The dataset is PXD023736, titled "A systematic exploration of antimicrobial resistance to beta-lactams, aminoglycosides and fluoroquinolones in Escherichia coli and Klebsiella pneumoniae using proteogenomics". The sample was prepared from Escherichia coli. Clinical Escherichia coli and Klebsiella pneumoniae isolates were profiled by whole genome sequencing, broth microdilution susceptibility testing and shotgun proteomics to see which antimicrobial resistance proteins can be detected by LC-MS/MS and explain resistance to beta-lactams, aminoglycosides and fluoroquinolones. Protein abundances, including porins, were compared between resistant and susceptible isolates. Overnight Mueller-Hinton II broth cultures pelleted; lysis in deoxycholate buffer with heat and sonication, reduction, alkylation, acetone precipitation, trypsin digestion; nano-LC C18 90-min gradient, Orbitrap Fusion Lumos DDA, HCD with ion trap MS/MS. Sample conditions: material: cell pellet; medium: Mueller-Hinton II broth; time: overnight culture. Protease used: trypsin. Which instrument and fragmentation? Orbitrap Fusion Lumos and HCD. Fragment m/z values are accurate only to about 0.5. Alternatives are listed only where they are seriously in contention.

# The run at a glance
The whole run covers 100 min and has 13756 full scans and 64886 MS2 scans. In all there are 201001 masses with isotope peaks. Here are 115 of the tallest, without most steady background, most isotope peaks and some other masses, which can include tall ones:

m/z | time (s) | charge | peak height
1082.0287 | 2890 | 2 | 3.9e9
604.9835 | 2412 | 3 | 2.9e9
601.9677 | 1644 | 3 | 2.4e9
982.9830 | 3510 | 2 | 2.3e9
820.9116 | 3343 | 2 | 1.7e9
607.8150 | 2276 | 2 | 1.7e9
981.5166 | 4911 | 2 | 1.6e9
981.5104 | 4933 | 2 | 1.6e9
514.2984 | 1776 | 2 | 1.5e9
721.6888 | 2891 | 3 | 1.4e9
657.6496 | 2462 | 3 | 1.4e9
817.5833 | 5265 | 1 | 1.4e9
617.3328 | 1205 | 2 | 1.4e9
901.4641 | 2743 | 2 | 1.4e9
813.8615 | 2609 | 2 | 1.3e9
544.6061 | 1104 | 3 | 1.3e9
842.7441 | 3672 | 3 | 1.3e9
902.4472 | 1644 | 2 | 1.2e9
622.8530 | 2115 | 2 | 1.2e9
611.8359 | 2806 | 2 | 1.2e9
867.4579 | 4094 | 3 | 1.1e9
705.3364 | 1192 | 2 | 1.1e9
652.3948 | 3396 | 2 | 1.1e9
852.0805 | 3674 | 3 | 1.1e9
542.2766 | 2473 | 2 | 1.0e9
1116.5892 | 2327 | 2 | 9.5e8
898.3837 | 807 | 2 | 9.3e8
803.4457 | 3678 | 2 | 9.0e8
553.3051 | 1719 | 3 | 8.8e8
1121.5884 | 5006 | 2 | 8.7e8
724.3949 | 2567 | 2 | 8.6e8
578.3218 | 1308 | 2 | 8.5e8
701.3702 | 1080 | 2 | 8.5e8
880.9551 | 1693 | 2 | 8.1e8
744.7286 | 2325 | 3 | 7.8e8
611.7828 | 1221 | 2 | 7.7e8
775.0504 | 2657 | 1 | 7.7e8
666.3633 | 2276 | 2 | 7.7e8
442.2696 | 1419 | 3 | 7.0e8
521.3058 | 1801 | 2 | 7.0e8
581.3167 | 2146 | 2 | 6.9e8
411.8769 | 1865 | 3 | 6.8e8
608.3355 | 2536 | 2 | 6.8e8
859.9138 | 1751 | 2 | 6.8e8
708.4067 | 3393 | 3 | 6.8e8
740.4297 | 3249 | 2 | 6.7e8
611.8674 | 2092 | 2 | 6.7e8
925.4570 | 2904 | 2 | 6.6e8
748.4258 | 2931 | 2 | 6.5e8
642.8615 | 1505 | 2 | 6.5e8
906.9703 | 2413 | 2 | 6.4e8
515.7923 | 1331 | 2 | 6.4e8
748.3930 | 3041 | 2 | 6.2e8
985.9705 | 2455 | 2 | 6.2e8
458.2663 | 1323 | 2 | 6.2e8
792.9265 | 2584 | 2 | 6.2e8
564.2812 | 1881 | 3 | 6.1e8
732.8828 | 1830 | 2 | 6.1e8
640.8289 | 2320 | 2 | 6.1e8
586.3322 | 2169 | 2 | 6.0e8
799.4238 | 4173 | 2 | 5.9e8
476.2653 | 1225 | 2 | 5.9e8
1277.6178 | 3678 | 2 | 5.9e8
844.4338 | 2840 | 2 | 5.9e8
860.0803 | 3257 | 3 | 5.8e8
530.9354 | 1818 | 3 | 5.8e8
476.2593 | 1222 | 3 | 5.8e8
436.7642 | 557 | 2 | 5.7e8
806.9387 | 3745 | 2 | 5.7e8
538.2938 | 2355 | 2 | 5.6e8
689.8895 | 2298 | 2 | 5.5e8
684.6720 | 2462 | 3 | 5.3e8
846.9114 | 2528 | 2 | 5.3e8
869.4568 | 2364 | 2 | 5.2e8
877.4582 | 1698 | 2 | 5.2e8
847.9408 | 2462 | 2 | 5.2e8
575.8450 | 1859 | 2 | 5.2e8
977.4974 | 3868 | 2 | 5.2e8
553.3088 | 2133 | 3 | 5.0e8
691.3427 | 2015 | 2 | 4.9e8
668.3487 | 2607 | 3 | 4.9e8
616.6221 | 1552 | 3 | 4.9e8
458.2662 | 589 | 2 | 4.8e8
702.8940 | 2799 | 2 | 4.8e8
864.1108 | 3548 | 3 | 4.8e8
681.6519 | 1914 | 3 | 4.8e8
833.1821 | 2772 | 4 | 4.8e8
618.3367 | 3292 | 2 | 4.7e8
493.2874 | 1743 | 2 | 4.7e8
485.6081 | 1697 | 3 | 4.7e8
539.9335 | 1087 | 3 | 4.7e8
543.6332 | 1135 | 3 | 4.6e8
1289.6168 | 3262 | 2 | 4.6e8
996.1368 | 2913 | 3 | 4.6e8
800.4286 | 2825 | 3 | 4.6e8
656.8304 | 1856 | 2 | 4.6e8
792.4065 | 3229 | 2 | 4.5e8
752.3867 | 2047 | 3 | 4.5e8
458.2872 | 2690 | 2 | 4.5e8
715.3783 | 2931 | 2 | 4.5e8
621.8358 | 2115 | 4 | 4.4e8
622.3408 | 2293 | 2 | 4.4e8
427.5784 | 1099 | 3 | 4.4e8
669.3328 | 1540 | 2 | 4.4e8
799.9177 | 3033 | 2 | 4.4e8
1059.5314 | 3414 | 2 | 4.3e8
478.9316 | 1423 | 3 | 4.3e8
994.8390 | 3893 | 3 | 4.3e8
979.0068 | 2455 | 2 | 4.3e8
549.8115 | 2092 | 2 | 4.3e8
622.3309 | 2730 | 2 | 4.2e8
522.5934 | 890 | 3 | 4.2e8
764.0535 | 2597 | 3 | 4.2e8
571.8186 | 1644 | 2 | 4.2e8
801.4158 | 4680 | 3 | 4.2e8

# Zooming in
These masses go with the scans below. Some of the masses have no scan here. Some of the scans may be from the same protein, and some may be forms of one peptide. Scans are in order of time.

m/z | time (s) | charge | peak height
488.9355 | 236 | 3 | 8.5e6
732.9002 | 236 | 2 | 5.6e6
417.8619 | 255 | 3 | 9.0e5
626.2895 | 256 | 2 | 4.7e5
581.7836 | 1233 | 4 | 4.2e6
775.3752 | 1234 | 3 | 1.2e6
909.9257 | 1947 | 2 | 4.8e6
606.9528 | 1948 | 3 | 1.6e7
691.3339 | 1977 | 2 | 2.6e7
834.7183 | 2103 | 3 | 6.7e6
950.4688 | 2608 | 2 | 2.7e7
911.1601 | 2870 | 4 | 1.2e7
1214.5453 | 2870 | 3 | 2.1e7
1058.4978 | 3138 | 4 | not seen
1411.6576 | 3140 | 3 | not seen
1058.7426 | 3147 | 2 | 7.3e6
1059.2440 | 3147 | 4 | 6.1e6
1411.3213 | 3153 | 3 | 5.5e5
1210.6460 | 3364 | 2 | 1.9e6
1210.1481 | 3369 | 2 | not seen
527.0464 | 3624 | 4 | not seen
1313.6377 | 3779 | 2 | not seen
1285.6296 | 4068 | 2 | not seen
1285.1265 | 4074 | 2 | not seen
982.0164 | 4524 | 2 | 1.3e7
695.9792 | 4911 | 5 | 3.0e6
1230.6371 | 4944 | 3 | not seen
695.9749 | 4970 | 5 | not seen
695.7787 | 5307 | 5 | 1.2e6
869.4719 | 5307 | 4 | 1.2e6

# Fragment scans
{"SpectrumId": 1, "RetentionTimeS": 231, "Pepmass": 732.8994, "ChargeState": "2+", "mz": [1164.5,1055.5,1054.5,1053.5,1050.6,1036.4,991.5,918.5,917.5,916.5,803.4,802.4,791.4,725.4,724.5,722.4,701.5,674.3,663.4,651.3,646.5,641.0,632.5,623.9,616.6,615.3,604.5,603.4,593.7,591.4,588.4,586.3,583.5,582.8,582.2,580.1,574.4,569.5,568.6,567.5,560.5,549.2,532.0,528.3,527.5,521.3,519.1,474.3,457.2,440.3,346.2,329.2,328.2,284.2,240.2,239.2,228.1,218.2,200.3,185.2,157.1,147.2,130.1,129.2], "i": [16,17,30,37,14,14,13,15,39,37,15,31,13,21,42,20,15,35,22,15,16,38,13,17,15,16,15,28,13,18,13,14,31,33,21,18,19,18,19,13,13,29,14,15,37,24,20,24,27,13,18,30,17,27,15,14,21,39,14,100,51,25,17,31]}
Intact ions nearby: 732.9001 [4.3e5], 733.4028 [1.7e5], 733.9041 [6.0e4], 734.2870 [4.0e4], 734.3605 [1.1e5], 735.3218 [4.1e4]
Proposed peptides:
- ALVQHNKAEQQAK - 0.99
Fragment annotation:
m/z 129.2: y1-18
m/z 147.2: y1
m/z 157.1: a2
m/z 185.2: b2
m/z 218.2: y2
m/z 284.2: b3
m/z 328.2: y3-18
m/z 329.2: y3-17
m/z 346.2: y3
m/z 457.2: y4-17
m/z 474.3: y4
m/z 521.3: a5
m/z 527.5: y9^2+
m/z 586.3: y5-17
m/z 591.4: y10^2+
m/z 603.4: y5
m/z 641.0: y11^2+
m/z 663.4: b6
m/z 674.3: y6
m/z 791.4: b7
m/z 802.4: y7
m/z 803.4: y7 isotope
m/z 916.5: y8
m/z 991.5: b9
m/z 1053.5: y9
m/z 1054.5: y9 isotope

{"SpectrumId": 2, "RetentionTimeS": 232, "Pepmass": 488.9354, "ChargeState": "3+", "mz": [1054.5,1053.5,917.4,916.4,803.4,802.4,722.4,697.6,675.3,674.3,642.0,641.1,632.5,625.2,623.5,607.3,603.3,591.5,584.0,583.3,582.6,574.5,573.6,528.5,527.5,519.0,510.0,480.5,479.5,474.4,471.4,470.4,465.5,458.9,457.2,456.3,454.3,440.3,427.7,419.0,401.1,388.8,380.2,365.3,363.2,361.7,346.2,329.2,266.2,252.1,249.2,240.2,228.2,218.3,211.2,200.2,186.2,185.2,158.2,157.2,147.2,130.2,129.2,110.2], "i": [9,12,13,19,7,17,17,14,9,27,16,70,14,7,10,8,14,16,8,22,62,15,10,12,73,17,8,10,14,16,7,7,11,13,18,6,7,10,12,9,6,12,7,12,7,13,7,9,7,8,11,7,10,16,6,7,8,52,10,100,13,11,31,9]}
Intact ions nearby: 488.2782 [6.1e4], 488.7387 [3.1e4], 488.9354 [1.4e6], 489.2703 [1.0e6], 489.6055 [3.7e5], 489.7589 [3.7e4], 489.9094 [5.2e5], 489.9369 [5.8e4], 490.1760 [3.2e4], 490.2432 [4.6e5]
The same neutral mass as scan 1, in a different charge state and at about the same time. Recurring here: that scan's y5, y6, y7, y8, y9, y9^2+, y10^2+ and y11^2+.
Proposed peptides:
- ALVQHNKAEQQAK - 0.99
Fragment annotation:
m/z 110.2: immonium H
m/z 129.2: y1-18
m/z 147.2: y1
m/z 157.2: a2
m/z 185.2: b2
m/z 200.2: y2-18
m/z 218.3: y2
m/z 266.2: b3-18
m/z 346.2: y3
m/z 427.7: y11^3+
m/z 456.3: y4-18
m/z 457.2: y4-17
m/z 458.9: y8^2+
m/z 465.5: y12^3+
m/z 474.4: y4
m/z 527.5: y9^2+
m/z 582.6: y10-18^2+
m/z 591.5: y10^2+
m/z 603.3: y5
m/z 641.1: y11^2+
m/z 674.3: y6
m/z 675.3: y6 isotope
m/z 697.6: y12^2+
m/z 802.4: y7
m/z 803.4: y7 isotope
m/z 916.4: y8
m/z 917.4: y8 isotope
m/z 1053.5: y9
m/z 1054.5: y9 isotope

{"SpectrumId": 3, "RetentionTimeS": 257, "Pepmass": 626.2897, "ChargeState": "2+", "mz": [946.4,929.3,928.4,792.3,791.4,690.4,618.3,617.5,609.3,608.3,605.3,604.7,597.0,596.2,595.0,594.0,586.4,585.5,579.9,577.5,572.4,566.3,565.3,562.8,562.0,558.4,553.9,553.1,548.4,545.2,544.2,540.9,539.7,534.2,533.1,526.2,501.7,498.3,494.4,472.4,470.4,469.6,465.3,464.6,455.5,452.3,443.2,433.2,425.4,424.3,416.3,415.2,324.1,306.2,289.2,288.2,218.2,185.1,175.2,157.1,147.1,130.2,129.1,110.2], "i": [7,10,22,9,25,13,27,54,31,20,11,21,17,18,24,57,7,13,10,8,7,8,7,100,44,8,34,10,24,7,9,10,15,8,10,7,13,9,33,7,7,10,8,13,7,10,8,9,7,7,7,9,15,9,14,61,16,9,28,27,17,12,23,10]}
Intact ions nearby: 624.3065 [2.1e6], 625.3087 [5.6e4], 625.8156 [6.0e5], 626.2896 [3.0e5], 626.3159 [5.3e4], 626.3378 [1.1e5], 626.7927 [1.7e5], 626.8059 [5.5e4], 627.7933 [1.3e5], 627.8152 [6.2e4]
Proposed peptides:
- EGHHTSAEDLR - 0.99
Fragment annotation:
m/z 110.2: immonium H
m/z 157.1: y1-18
m/z 175.2: y1
m/z 288.2: y2
m/z 324.1: b3
m/z 433.2: a4
m/z 443.2: b4-18
m/z 544.2: b5-18
m/z 562.0: y10^2+
m/z 617.5: parent-18^2+
m/z 690.4: y6
m/z 791.4: y7
m/z 792.3: y7 isotope
m/z 928.4: y8
m/z 929.3: y8 isotope
m/z 946.4: b9-18

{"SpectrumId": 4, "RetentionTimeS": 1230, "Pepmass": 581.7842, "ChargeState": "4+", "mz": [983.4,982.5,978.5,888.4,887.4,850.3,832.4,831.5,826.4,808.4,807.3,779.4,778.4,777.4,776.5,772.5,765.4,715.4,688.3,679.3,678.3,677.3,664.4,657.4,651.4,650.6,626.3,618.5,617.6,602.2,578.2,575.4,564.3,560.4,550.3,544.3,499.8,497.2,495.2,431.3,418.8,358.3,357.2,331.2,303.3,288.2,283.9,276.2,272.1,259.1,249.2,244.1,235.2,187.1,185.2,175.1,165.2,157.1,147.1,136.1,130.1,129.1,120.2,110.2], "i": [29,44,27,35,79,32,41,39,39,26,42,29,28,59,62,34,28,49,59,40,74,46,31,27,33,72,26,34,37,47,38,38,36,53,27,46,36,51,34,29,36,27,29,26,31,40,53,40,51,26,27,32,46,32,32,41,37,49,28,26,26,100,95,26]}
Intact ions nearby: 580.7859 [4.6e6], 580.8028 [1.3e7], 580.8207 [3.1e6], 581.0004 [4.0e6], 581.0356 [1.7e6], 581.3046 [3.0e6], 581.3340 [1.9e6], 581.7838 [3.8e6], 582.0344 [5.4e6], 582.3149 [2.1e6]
Proposed peptides:
- HPADATAADVAANHGVSLEGHAGR - 0.99
Fragment annotation:
m/z 110.2: immonium H
m/z 157.1: y1-18
m/z 175.1: y1
m/z 235.2: b2
m/z 249.2: y5^2+
m/z 303.3: y3
m/z 497.2: y5
m/z 578.2: y18^3+
m/z 617.6: y12^2+
m/z 626.3: y6
m/z 664.4: b7
m/z 688.3: y14^2+
m/z 826.4: y8
m/z 850.3: b9 or b18^2+
m/z 982.5: y10
m/z 983.4: y10 isotope

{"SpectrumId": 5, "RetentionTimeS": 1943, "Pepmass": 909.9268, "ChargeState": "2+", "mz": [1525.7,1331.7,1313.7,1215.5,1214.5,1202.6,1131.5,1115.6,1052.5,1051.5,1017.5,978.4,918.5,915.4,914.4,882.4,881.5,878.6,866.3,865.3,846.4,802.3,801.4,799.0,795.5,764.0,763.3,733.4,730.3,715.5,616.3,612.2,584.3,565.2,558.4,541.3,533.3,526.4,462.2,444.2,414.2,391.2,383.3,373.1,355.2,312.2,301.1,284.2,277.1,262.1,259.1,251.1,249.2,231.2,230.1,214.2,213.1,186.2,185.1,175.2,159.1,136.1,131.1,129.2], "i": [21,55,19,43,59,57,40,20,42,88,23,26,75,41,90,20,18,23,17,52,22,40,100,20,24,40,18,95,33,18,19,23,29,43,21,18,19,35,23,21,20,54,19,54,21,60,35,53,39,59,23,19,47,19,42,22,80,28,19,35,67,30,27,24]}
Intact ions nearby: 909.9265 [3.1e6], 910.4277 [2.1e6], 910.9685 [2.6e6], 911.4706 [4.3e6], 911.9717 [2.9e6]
Proposed peptides:
- SAAPDVYHLANM[Oxidation]AAESR - 0.99
Fragment annotation:
m/z 131.1: a2
m/z 136.1: immonium Y
m/z 159.1: b2
m/z 175.2: y1
m/z 230.1: b3
m/z 262.1: y2
m/z 391.2: y3
m/z 414.2: a5
m/z 444.2: y4-18
m/z 462.2: y4
m/z 533.3: y5
m/z 541.3: b6
m/z 558.4: y10^2+
m/z 795.5: y14^2+
m/z 865.3: y8
m/z 866.3: y8 isotope
m/z 978.4: y9
m/z 1115.6: y10

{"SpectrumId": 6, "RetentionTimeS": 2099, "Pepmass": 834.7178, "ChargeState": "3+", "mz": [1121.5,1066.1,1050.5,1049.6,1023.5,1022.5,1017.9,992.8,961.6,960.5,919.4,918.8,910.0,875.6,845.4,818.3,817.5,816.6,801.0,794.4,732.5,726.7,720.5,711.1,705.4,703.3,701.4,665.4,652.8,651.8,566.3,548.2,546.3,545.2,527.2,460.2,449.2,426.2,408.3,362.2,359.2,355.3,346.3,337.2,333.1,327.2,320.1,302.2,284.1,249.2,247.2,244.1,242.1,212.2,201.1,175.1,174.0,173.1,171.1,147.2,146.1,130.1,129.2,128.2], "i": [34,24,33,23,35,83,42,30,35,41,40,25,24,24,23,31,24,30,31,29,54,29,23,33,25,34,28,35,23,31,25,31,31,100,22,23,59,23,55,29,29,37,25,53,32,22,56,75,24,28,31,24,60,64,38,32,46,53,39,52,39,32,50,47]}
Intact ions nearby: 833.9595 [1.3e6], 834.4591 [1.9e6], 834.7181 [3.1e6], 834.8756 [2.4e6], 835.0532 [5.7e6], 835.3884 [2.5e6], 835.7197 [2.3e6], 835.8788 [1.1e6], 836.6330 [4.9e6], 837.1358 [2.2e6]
Proposed peptides: unknown

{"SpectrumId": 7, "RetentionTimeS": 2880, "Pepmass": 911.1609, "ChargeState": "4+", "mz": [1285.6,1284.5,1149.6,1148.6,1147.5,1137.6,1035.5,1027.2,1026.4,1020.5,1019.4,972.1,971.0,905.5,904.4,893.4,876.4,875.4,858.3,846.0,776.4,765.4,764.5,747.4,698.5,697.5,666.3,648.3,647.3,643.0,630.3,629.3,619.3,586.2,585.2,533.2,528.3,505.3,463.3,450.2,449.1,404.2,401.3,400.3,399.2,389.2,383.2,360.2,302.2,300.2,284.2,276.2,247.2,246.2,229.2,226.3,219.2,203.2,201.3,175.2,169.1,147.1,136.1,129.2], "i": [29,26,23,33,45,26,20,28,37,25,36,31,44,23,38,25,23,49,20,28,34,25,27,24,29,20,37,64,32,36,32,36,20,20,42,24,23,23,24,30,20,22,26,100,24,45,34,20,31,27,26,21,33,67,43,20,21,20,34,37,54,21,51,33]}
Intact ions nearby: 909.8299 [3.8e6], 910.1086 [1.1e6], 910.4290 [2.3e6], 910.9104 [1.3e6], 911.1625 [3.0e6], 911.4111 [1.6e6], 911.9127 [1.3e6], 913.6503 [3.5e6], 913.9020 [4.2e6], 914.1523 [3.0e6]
Proposed peptides:
- LDAATM[Oxidation]QQPVSDADIQSYYDQHQDQFTQPQR as its M+1 isotope - 0.65
- LDAATM[Oxidation]QQPVSDADIQ[Deamidated]SYYDQHQDQFTQPQR - 0.15
- another sequence or form - 0.20
Fragment annotation (top candidate):
m/z 136.1: immonium Y
m/z 175.2: y1
m/z 229.2: b2
m/z 300.2: b3
m/z 400.3: y3
m/z 401.3: y3 isotope
m/z 528.3: y4
m/z 619.3: b6
m/z 629.3: y5
m/z 643.0: y10^2+
m/z 747.4: b7
m/z 764.5: y12^2+
m/z 776.4: y6
m/z 846.0: y13^2+
m/z 858.3: b8-17
m/z 875.4: b8
m/z 876.4: b8 isotope
m/z 904.4: y7
m/z 905.5: y7 isotope
m/z 971.0: y15^2+
m/z 1019.4: y8
m/z 1020.5: y8 isotope
m/z 1147.5: y9
m/z 1148.6: y9 isotope
m/z 1284.5: y10
m/z 1285.6: y21^2+

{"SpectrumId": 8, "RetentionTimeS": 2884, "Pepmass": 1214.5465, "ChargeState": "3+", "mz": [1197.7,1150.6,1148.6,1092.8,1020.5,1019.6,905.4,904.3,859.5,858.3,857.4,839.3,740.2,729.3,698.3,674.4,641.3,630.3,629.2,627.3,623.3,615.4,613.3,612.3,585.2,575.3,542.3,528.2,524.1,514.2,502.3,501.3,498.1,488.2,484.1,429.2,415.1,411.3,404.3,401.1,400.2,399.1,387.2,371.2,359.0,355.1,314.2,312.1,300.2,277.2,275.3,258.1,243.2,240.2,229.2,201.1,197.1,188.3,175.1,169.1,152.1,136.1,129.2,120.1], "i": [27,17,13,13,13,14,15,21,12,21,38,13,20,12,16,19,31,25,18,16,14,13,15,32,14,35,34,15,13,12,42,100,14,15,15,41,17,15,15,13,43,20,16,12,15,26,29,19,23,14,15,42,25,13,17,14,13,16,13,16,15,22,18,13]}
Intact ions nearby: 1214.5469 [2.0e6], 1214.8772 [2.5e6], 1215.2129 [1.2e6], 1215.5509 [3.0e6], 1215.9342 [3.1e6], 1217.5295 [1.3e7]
Proposed peptides:
- LDAATM[Oxidation]QQPVSDADIQSYYDQHQDQFTQPQR as its M+1 isotope - 0.35
- LDAATM[Oxidation]QQPVSDADIQSYYDQHQDQ[Deamidated]FTQPQR - 0.20
- LDAATM[Oxidation]QQPVSDADIQSYYDQHQ[Deamidated]DQFTQPQR - 0.10
- LDAATM[Oxidation]QQPVSDADLQSYYDQHQ[Deamidated]DQFTQPQR - 0.10
- another sequence or form - 0.25
Fragment annotation (top candidate):
m/z 120.1: immonium F
m/z 136.1: immonium Y
m/z 152.1: y2^2+
m/z 175.1: y1
m/z 201.1: a2
m/z 229.2: b2
m/z 300.2: b3
m/z 371.2: b4
m/z 400.2: y3
m/z 401.1: y3 isotope
m/z 528.2: y4
m/z 612.3: y5-17
m/z 613.3: y5-17 isotope
m/z 629.2: y5
m/z 729.3: b7-18
m/z 857.4: y21^3+ or b8-18
m/z 904.3: y7
m/z 905.4: y7 isotope
m/z 1019.6: y8

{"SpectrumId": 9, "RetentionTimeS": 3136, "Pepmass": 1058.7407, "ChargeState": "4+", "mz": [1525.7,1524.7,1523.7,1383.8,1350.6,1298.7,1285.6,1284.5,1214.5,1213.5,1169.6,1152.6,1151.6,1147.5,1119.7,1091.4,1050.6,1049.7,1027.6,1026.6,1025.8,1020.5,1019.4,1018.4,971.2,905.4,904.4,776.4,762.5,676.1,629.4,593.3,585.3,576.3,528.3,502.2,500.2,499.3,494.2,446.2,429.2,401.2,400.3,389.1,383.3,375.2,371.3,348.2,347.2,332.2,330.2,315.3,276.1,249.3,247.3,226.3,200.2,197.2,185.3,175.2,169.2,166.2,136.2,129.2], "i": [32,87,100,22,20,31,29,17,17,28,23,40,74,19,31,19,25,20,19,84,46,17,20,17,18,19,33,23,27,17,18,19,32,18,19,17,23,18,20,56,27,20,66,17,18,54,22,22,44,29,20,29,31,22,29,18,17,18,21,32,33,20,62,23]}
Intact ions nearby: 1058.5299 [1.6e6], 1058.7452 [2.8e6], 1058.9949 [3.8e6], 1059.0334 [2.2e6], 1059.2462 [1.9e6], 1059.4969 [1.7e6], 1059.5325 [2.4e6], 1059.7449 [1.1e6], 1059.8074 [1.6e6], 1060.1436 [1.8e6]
Proposed peptides:
- VSYIKLDAATM[Oxidation]Q[Deamidated]QPVSDADIQSYYDQHQDQFTQPQR - 0.20
- VSYIKLDAATM[Oxidation]Q[Deamidated]QPVSDADLQSYYDQHQDQFTQPQR - 0.20
- VSYIKLDAATM[Oxidation]QQ[Deamidated]PVSDADIQSYYDQHQDQFTQPQR - 0.20
- VSYIKLDAATM[Oxidation]QQPVSDADIQSYYDQHQDQFTQPQR as its M+1 isotope - 0.15
- another sequence or form - 0.25
Fragment annotation (top candidate):
m/z 136.2: immonium Y
m/z 169.2: b2-18
m/z 175.2: y1
m/z 315.3: y5^2+
m/z 332.2: b3-18
m/z 383.3: y3-17
m/z 400.3: y3
m/z 401.2: y3 isotope
m/z 446.2: b8^2+
m/z 528.3: y4
m/z 629.4: y5
m/z 776.4: y6
m/z 904.4: y7
m/z 905.4: y7 isotope
m/z 971.2: y15^2+
m/z 1019.4: y8
m/z 1025.8: b19^2+
m/z 1091.4: y27^3+ or y17^2+
m/z 1147.5: y9
m/z 1284.5: y10
m/z 1285.6: y21^2+
m/z 1383.8: y23^2+

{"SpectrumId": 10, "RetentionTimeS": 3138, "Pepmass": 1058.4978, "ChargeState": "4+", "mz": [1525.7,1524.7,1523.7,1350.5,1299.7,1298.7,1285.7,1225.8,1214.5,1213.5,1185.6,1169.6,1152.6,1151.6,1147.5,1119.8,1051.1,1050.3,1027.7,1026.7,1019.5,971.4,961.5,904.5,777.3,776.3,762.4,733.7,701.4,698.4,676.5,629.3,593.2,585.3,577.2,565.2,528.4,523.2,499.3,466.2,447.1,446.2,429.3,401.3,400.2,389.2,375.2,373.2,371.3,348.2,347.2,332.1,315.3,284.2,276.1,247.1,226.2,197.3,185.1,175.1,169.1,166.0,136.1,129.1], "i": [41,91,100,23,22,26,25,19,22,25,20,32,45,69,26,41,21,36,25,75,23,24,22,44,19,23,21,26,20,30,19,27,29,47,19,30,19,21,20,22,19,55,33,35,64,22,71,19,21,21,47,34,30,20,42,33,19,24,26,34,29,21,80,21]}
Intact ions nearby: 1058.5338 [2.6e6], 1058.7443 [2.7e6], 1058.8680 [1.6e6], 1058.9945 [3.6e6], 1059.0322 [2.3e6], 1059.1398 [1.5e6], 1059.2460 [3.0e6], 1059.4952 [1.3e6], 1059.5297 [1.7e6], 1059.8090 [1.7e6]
Proposed peptides:
- VSYIKLDAATM[Oxidation]QQPVSDADIQSYYDQHQDQFTQPQR - 0.45
- VSYIKLDAATM[Oxidation]QQPVSDADLQSYYDQHQDQFTQPQR - 0.45
Fragment annotation (top candidate):
m/z 136.1: immonium Y
m/z 169.1: b2-18
m/z 175.1: y1
m/z 315.3: y5^2+
m/z 332.1: b3-18
m/z 400.2: y3
m/z 528.4: y4
m/z 629.3: y5
m/z 676.5: a6
m/z 733.7: b13^2+
m/z 776.3: y6
m/z 904.5: y7
m/z 961.5: b9
m/z 1019.5: y8
m/z 1147.5: y9
m/z 1285.7: y21^2+

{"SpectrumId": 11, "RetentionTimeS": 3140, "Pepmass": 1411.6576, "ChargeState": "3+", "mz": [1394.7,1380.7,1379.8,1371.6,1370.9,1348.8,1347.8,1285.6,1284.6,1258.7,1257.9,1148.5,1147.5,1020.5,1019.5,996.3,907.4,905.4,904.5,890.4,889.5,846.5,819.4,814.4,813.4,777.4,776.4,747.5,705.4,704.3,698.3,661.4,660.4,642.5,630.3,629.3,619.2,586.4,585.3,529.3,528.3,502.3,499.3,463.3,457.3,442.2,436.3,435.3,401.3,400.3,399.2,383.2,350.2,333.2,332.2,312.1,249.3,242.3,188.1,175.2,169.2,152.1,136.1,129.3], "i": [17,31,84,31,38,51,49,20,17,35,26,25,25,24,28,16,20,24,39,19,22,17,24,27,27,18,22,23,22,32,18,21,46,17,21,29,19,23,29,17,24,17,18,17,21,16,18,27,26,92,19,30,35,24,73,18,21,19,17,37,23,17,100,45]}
Proposed peptides:
- VSYIKLDAATM[Oxidation]QQPVSDADIQSYYDQHQDQFTQPQR as its M+2 isotope - 0.30
- VSYIKLDAATM[Oxidation]QQPVSDADLQSYYDQHQDQFTQPQR as its M+2 isotope - 0.30
- VSYIKLDAATM[Oxidation]Q[Deamidated]QPVSDADIQSYYDQHQDQFTQPQR as its M+1 isotope - 0.10
- VSYIKLDAATM[Oxidation]QQPVSDADIQSYYDQ[Deamidated]HQDQFTQPQR as its M+1 isotope - 0.05
- another sequence or form - 0.25
Fragment annotation (top candidate):
m/z 136.1: immonium Y
m/z 152.1: y2^2+
m/z 175.2: y1
m/z 332.2: b3-18
m/z 350.2: b3
m/z 383.2: y3-17
m/z 400.3: y3
m/z 401.3: y3 isotope
m/z 435.3: a4
m/z 463.3: b4
m/z 528.3: y4
m/z 629.3: y5
m/z 704.3: b6
m/z 776.4: y6
m/z 819.4: b7
m/z 904.5: y7
m/z 905.4: y7 isotope
m/z 1019.5: y8
m/z 1147.5: y9
m/z 1284.6: y10
m/z 1285.6: y21^2+
m/z 1394.7: y11-18

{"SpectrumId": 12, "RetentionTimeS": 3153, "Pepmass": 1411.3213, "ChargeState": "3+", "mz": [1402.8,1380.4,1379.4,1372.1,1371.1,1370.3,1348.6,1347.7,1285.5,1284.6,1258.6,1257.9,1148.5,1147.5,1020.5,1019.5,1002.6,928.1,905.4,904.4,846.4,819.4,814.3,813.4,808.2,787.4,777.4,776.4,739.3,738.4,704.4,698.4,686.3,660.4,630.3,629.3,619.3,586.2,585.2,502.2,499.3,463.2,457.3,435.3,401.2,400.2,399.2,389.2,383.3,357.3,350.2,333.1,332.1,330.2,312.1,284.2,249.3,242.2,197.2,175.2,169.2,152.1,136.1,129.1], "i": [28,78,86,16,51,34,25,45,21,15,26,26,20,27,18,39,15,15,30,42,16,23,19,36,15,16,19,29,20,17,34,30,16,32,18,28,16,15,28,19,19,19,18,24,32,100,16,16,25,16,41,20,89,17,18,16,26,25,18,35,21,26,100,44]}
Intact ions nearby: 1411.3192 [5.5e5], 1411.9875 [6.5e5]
Proposed peptides:
- VSYIKLDAATM[Oxidation]QQPVSDADIQSYYDQHQDQFTQPQR as its M+1 isotope - 0.20
- VSYIKLDAATM[Oxidation]QQPVSDADIQSYYDQ[Deamidated]HQDQFTQPQR - 0.15
- VSYIKLDAATM[Oxidation]QQPVSDADLQSYYDQ[Deamidated]HQDQFTQPQR - 0.15
- VSYIKLDAATM[Oxidation]QQPVSDADIQSYYDQHQ[Deamidated]DQFTQPQR - 0.10
- another sequence or form - 0.40
Fragment annotation (top candidate):
m/z 136.1: immonium Y
m/z 152.1: y2^2+
m/z 175.2: y1
m/z 332.1: b3-18
m/z 350.2: b3
m/z 400.2: y3
m/z 401.2: y3 isotope
m/z 435.3: a4
m/z 463.2: b4
m/z 629.3: y5
m/z 686.3: b6-18
m/z 704.4: b6
m/z 776.4: y6
m/z 777.4: y6 isotope
m/z 819.4: b7
m/z 904.4: y7
m/z 905.4: y7 isotope
m/z 1019.5: y8
m/z 1020.5: y8 isotope
m/z 1147.5: y9
m/z 1148.5: y9 isotope
m/z 1284.6: y10
m/z 1285.5: y21^2+

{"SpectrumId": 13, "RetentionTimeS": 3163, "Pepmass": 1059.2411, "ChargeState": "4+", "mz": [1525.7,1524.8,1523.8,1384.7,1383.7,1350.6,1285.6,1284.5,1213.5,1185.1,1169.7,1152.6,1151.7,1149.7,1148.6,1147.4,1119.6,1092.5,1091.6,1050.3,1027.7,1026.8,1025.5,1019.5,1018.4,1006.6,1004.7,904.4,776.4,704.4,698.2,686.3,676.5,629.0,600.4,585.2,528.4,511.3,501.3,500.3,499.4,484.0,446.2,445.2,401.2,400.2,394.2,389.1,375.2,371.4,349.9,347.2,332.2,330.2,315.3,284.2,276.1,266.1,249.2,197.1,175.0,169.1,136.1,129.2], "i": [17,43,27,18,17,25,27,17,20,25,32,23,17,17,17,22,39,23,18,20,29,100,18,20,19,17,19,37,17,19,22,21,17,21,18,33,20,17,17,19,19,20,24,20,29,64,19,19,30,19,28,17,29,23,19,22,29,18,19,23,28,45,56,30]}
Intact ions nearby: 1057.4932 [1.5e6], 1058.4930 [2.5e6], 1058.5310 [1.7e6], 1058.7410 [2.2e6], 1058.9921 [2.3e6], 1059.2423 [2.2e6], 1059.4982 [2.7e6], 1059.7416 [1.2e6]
Proposed peptides:
- VSYIKLDAATM[Oxidation]QQPVSDADIQSYYDQHQDQFTQPQR as its M+3 isotope - 0.25
- VSYIKLDAATM[Oxidation]QQPVSDADLQSYYDQHQDQFTQPQR as its M+3 isotope - 0.25
- VSYIKLDAATM[Oxidation]Q[Deamidated]QPVSDADIQSYYDQHQDQFTQPQR as its M+2 isotope - 0.10
- VSYIKLDAATM[Oxidation]QQ[Deamidated]PVSDADIQSYYDQHQDQFTQPQR as its M+2 isotope - 0.05
- another sequence or form - 0.35
Fragment annotation (top candidate):
m/z 136.1: immonium Y
m/z 169.1: b2-18
m/z 175.0: y1
m/z 315.3: y5^2+
m/z 332.2: b3-18
m/z 400.2: y3
m/z 445.2: b4-18
m/z 528.4: y4
m/z 704.4: b6
m/z 776.4: y6
m/z 904.4: y7
m/z 1019.5: y8
m/z 1025.5: b19^2+
m/z 1091.6: y17^2+
m/z 1147.4: y9
m/z 1148.6: y9 isotope
m/z 1152.6: b30^3+
m/z 1284.5: y10
m/z 1285.6: y21^2+
m/z 1383.7: y23^2+

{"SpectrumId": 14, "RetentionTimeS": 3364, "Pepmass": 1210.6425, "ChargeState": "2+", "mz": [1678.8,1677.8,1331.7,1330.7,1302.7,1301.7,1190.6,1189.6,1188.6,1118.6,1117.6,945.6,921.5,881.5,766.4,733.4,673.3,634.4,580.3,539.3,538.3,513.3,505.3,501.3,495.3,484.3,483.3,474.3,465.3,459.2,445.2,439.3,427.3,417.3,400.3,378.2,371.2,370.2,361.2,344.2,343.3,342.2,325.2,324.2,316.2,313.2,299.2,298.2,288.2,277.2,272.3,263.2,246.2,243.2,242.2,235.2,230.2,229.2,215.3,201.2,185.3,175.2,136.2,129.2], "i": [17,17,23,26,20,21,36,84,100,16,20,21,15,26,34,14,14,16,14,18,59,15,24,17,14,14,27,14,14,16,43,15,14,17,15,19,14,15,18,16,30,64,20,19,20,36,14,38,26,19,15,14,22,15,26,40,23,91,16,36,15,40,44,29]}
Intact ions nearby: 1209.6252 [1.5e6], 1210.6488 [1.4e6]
Proposed peptides:
- EVIYVDSPSKLPAVNNIYELR as its M+1 isotope - 0.70
- another sequence or form - 0.30
Fragment annotation:
m/z 136.2: immonium Y
m/z 175.2: y1
m/z 201.2: a2
m/z 229.2: b2
m/z 288.2: y2
m/z 324.2: b3-18
m/z 325.2: b3-17
m/z 342.2: b3
m/z 400.3: y3-17
m/z 417.3: y3
m/z 505.3: b4
m/z 580.3: y4
m/z 921.5: y7
m/z 1188.6: y10
m/z 1189.6: y10 isotope
m/z 1301.7: y11
m/z 1302.7: y11 isotope

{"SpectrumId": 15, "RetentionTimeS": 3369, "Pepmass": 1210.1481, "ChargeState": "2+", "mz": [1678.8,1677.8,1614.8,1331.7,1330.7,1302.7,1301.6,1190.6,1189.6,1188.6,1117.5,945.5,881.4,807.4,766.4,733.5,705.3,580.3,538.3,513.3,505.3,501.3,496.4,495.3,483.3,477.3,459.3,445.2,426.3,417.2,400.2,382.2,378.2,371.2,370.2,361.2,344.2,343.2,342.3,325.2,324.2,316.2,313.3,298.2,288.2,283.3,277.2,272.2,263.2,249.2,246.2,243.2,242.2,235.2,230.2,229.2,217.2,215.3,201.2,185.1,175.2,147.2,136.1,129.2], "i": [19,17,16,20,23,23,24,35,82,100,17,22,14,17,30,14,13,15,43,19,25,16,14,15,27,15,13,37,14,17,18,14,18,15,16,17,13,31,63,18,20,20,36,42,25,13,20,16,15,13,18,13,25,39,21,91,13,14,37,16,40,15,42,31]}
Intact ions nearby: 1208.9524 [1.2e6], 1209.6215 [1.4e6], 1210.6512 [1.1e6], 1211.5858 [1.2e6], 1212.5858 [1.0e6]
Proposed peptides:
- EVIYVDSPSKLPAVNNIYELR - 0.98
Fragment annotation:
m/z 136.1: immonium Y
m/z 175.2: y1
m/z 201.2: a2
m/z 229.2: b2
m/z 288.2: y2
m/z 324.2: b3-18
m/z 342.3: b3
m/z 400.2: y3-17
m/z 417.2: y3
m/z 477.3: a4
m/z 505.3: b4
m/z 580.3: y4
m/z 807.4: y6
m/z 1188.6: y10
m/z 1189.6: y10 isotope
m/z 1301.6: y11
m/z 1302.7: y11 isotope

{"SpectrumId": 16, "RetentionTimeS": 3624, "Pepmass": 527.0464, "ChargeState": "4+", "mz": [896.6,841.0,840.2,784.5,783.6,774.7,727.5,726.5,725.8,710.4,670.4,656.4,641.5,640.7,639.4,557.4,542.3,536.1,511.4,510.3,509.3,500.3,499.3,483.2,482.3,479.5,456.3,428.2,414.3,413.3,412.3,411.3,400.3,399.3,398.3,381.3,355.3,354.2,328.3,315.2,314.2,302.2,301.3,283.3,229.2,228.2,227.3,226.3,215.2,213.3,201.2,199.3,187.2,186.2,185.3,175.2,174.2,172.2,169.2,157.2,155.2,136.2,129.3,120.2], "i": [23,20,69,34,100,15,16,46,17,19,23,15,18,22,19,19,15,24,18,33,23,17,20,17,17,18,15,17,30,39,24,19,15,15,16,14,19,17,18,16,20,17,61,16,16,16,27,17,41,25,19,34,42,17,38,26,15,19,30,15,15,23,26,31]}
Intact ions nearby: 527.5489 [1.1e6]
Proposed peptides:
- VDVLIN[Deamidated]GERVDALALITHR - 0.90
Fragment annotation:
m/z 175.2: y1
m/z 187.2: a2
m/z 215.2: b2
m/z 314.2: b3
m/z 413.3: y3
m/z 499.3: b9^2+
m/z 509.3: y4-17
m/z 639.4: y5
m/z 710.4: y6
m/z 783.6: y14^2+
m/z 840.2: y15^2+
m/z 896.6: y16^2+

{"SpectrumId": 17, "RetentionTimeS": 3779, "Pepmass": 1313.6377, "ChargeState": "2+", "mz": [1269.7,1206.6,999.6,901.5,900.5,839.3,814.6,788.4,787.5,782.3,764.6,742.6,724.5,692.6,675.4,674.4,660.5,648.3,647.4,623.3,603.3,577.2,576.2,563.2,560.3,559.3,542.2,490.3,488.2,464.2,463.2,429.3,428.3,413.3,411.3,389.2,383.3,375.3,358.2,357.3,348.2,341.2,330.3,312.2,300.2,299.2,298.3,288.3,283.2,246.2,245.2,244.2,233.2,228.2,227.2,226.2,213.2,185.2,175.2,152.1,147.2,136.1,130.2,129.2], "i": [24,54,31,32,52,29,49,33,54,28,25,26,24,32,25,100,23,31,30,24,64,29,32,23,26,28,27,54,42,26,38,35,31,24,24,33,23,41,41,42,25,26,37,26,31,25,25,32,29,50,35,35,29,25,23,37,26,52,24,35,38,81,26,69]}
Proposed peptides:
- DKPSYGM[Oxidation]ATDM[Oxidation]QGNVVLLALDEVK - 0.99
Fragment annotation:
m/z 129.2: y1-18
m/z 136.1: immonium Y
m/z 147.2: y1
m/z 226.2: b2-18
m/z 228.2: y2-18
m/z 244.2: b2
m/z 246.2: y2
m/z 341.2: b3
m/z 375.3: y3
m/z 411.3: b4-17
m/z 428.3: b4
m/z 490.3: y4
m/z 563.2: a5
m/z 603.3: y5
m/z 648.3: b6
m/z 674.4: y6
m/z 675.4: y6 isotope
m/z 787.5: y7
m/z 788.4: y7 isotope
m/z 900.5: y8
m/z 901.5: y8 isotope
m/z 999.6: y9
m/z 1269.7: y12

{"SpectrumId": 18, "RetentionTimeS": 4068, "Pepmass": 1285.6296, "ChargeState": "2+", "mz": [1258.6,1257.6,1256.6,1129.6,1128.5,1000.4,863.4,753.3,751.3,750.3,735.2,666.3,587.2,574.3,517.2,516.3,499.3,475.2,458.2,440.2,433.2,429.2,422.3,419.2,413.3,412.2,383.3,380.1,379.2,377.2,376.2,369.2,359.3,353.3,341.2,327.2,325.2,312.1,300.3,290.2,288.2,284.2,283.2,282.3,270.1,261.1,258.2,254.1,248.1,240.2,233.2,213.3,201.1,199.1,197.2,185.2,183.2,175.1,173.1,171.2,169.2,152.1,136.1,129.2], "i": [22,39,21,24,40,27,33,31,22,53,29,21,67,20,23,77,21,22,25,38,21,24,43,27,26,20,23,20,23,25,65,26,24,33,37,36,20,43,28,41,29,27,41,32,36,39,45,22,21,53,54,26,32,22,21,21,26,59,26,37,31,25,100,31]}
Proposed peptides:
- M[Oxidation]IDYTAAGFTLLQGAHLYAPEDR as its M+1 isotope - 0.98
Fragment annotation:
m/z 136.1: immonium Y
m/z 175.1: y1
m/z 233.2: a2
m/z 261.1: b2
m/z 290.2: y2
m/z 376.2: b3
m/z 419.2: y3
m/z 499.3: y4-17
m/z 516.3: y4
m/z 517.2: y4 isotope
m/z 587.2: y5
m/z 750.3: y6
m/z 751.3: y6 isotope
m/z 863.4: y7
m/z 1000.4: y8
m/z 1128.5: y10
m/z 1129.6: y10 isotope
m/z 1256.6: y11

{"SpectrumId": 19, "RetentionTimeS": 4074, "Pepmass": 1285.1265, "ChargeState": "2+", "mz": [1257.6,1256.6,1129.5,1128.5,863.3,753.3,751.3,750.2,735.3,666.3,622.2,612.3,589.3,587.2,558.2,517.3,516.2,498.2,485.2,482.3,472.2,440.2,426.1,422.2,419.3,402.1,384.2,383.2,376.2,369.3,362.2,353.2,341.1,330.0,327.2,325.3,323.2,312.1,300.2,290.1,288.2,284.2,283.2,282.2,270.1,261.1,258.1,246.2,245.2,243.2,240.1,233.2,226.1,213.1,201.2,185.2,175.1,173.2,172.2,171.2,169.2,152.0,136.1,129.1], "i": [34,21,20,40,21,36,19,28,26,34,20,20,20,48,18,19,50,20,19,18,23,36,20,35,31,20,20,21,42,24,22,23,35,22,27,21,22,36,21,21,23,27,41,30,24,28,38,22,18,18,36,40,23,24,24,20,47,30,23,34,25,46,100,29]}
Proposed peptides:
- M[Oxidation]IDYTAAGFTLLQGAHLYAPEDR - 0.99
Fragment annotation:
m/z 136.1: immonium Y
m/z 175.1: y1
m/z 233.2: a2
m/z 243.2: b2-18
m/z 261.1: b2
m/z 290.1: y2
m/z 376.2: b3
m/z 402.1: y3-17
m/z 419.3: y3
m/z 498.2: y4-18
m/z 516.2: y4
m/z 517.3: y4 isotope
m/z 587.2: y5
m/z 612.3: a5
m/z 622.2: b5-18
m/z 750.2: y6
m/z 863.3: y7
m/z 1128.5: y10
m/z 1129.5: y10 isotope
m/z 1256.6: y11

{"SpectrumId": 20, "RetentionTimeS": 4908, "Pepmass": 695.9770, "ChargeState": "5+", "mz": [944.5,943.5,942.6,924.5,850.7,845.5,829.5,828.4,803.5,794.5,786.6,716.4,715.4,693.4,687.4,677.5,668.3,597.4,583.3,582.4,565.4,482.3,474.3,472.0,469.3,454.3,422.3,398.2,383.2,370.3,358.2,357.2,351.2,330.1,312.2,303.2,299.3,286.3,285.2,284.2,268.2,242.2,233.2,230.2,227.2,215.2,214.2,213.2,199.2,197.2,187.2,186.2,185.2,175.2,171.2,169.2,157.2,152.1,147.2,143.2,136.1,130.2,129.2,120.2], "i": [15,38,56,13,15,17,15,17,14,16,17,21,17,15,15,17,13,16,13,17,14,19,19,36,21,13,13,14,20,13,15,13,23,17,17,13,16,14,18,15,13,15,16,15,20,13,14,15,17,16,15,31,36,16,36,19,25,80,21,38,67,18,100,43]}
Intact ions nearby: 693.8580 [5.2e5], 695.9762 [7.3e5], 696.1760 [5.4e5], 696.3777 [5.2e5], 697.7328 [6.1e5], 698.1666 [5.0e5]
Proposed peptides:
- VAIANVLKEEGFIEDFKVEGDTKPELELTLK as its M+1 isotope - 0.60
- VAIAN[Deamidated]VLKEEGFIEDFKVEGDTKPELELTLK - 0.10
- another sequence or form - 0.30
Fragment annotation (top candidate):
m/z 120.2: immonium F
m/z 143.2: a2
m/z 147.2: y1
m/z 171.2: b2
m/z 242.2: y2-18
m/z 284.2: b3
m/z 469.3: b5
m/z 472.0: y8^2+
m/z 474.3: y4
m/z 716.4: y6
m/z 786.6: y14^2+
m/z 828.4: y7-17
m/z 845.5: y7
m/z 850.7: y15^2+
m/z 924.5: y8-18 or y16^2+
m/z 942.6: y8
m/z 943.5: y8 isotope

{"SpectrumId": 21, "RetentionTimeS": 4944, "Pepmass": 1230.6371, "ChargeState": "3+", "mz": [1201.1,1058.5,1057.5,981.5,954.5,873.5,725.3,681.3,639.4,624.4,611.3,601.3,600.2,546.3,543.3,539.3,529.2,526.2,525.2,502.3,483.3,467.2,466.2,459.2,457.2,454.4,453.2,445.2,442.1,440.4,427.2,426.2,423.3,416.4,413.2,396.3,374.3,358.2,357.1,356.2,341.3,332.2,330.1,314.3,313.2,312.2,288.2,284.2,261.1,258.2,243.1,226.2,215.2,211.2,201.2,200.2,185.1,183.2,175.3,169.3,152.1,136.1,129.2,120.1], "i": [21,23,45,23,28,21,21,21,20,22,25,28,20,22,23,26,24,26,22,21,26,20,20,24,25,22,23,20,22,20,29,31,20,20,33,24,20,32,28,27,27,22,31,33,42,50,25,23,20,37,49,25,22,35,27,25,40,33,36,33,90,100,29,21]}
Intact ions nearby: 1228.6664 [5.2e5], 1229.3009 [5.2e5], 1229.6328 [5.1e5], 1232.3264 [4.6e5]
Proposed peptides:
- NQLTTQQLINGVAGTDFM[Oxidation]LKGETDELAALVAQQR - 0.60
- another sequence or form - 0.40
Fragment annotation:
m/z 120.1: immonium F
m/z 152.1: y2^2+
m/z 175.3: y1
m/z 215.2: a2
m/z 243.1: b2
m/z 356.2: b3
m/z 413.2: y3-18
m/z 457.2: b4
m/z 502.3: y4
m/z 601.3: y5

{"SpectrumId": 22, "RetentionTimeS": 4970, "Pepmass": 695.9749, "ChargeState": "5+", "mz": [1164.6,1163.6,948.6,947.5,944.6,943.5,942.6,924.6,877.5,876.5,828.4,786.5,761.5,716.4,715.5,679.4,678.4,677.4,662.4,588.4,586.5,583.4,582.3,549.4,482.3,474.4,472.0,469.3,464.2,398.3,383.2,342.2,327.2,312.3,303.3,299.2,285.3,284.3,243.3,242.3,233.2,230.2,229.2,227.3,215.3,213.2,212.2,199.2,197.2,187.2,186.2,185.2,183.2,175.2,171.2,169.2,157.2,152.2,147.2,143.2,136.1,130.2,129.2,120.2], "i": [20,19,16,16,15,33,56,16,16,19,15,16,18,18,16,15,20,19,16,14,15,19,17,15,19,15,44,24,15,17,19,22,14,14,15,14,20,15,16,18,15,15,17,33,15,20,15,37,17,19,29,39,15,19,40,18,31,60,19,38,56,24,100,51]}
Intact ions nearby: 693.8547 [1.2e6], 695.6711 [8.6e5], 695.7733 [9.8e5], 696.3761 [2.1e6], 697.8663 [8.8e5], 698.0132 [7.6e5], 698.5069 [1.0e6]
Proposed peptides:
- VAIANVLKEEGFIEDFKVEGDTKPELELTLK as its M+1 isotope - 0.35
- VAIAN[Deamidated]VLKEEGFIEDFKVEGDTKPELELTLK - 0.20
- another sequence or form - 0.45
Fragment annotation (top candidate):
m/z 120.2: immonium F
m/z 129.2: y1-18
m/z 143.2: a2
m/z 147.2: y1
m/z 171.2: b2
m/z 242.3: y2-18
m/z 284.3: b3
m/z 469.3: b5
m/z 472.0: y8^2+
m/z 474.4: y4
m/z 586.5: y10^2+ or y5-17
m/z 716.4: y6
m/z 786.5: y14^2+
m/z 942.6: y8
m/z 943.5: y8 isotope

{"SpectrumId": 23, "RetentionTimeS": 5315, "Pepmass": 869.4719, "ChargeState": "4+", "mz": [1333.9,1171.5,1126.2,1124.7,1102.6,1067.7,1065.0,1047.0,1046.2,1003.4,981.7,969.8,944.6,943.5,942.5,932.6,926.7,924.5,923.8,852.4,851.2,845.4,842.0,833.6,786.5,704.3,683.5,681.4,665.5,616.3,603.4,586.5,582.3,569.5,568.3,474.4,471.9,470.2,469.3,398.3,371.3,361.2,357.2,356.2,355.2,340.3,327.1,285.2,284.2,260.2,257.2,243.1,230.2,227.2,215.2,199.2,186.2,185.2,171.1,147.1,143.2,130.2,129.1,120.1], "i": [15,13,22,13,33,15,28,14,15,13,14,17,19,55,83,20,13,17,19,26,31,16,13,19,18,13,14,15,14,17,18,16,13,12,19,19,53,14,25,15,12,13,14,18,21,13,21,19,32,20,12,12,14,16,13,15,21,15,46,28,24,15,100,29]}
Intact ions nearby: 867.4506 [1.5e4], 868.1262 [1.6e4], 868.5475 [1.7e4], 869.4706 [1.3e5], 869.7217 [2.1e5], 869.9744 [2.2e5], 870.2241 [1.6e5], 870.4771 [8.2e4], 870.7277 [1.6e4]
Proposed peptides:
- VAIANVLKEEGFIEDFKVEGDTKPELELTLK - 0.99
Fragment annotation:
m/z 120.1: immonium F
m/z 129.1: y1-18
m/z 147.1: y1
m/z 171.1: b2
m/z 243.1: y2-17
m/z 260.2: y2
m/z 284.2: b3
m/z 355.2: b4
m/z 361.2: y3
m/z 469.3: b5
m/z 471.9: y8^2+
m/z 474.4: y4
m/z 568.3: b6
m/z 603.4: y5
m/z 681.4: b7
m/z 786.5: y14^2+
m/z 845.4: y7
m/z 942.5: y8
m/z 943.5: y8 isotope
m/z 981.7: y17^2+
m/z 1046.2: y18^2+
m/z 1067.7: b10
m/z 1102.6: y19^2+
m/z 1124.7: b11
m/z 1126.2: y30^3+
m/z 1333.9: y23^2+

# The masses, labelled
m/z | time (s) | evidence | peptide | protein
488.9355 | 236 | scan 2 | ALVQHNKAEQQAK | ppiD
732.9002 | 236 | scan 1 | ALVQHNKAEQQAK | ppiD
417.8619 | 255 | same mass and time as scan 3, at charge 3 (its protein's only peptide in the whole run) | EGHHTSAEDLR | panE (rests on one peptide)
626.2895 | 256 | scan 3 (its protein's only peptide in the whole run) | EGHHTSAEDLR | panE (rests on one peptide)
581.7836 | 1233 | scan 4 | HPADATAADVAANHGVSLEGHAGR | etp
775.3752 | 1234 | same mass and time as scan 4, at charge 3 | HPADATAADVAANHGVSLEGHAGR | etp
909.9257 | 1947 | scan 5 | SAAPDVYHLANM[Oxidation]AAESR | iadA
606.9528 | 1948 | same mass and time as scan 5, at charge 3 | SAAPDVYHLANM[Oxidation]AAESR | iadA
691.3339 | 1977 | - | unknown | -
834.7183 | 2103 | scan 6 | unknown | -
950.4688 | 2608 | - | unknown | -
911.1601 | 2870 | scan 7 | LDAATM[Oxidation]QQPVSDADIQSYYDQHQDQFTQPQR as its M+1 isotope (uncertain) | ppiD, if the peptide is right
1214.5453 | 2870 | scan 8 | LDAATM[Oxidation]QQPVSDADIQSYYDQHQDQFTQPQR as its M+1 isotope (only a guess) | ppiD, if the peptide is right
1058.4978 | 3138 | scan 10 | VSYIKLDAATM[Oxidation]QQPVSDADIQSYYDQHQDQFTQPQR (I or L uncertain) | ppiD
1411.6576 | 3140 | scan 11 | VSYIKLDAATM[Oxidation]QQPVSDADIQSYYDQHQDQFTQPQR as its M+2 isotope (only a guess) | ppiD, if the peptide is right
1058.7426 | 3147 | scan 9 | VSYIKLDAATM[Oxidation]Q[Deamidated]QPVSDADIQSYYDQHQDQFTQPQR (only a guess) | ppiD, if the peptide is right
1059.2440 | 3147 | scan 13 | VSYIKLDAATM[Oxidation]QQPVSDADIQSYYDQHQDQFTQPQR as its M+3 isotope (only a guess) | ppiD, if the peptide is right
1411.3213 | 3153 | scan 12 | VSYIKLDAATM[Oxidation]QQPVSDADIQSYYDQHQDQFTQPQR as its M+1 isotope (only a guess) | ppiD, if the peptide is right
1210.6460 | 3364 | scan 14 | EVIYVDSPSKLPAVNNIYELR as its M+1 isotope (uncertain) | lepA, if the peptide is right
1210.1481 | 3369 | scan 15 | EVIYVDSPSKLPAVNNIYELR | lepA
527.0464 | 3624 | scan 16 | VDVLIN[Deamidated]GERVDALALITHR | lepA
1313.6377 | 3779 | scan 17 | DKPSYGM[Oxidation]ATDM[Oxidation]QGNVVLLALDEVK | ppiD
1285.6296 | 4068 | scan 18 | M[Oxidation]IDYTAAGFTLLQGAHLYAPEDR as its M+1 isotope | iadA
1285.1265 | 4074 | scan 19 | M[Oxidation]IDYTAAGFTLLQGAHLYAPEDR | iadA
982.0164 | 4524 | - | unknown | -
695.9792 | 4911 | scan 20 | VAIANVLKEEGFIEDFKVEGDTKPELELTLK as its M+1 isotope (uncertain) | rpsH, if the peptide is right
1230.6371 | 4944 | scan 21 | NQLTTQQLINGVAGTDFM[Oxidation]LKGETDELAALVAQQR (uncertain) | ppiD, if the peptide is right
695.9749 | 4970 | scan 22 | VAIANVLKEEGFIEDFKVEGDTKPELELTLK as its M+1 isotope (only a guess) | rpsH, if the peptide is right
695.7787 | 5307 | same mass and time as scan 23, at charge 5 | VAIANVLKEEGFIEDFKVEGDTKPELELTLK | rpsH
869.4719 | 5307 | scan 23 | VAIANVLKEEGFIEDFKVEGDTKPELELTLK | rpsH

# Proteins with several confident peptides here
- Scans 1, 2, 10 and 17: 3 peptides of Periplasmic chaperone PpiD (ppiD, P0ADY1). These scans cover residues 233-268, 488-500 and 553-576 of its 623 residues. Scans 7, 8, 9, 11, 12, 13 and 21 may belong here too.
- Scans 5, 18 and 19: 2 peptides of Isoaspartyl dipeptidase (iadA, P39377). These scans cover residues 1-23 and 170-186 of its 390 residues.
- Scans 15 and 16: 2 peptides of Elongation factor 4 (lepA, P60787). These scans cover residues 380-400 and 483-501 of its 599 residues. Scan 14 may belong here too.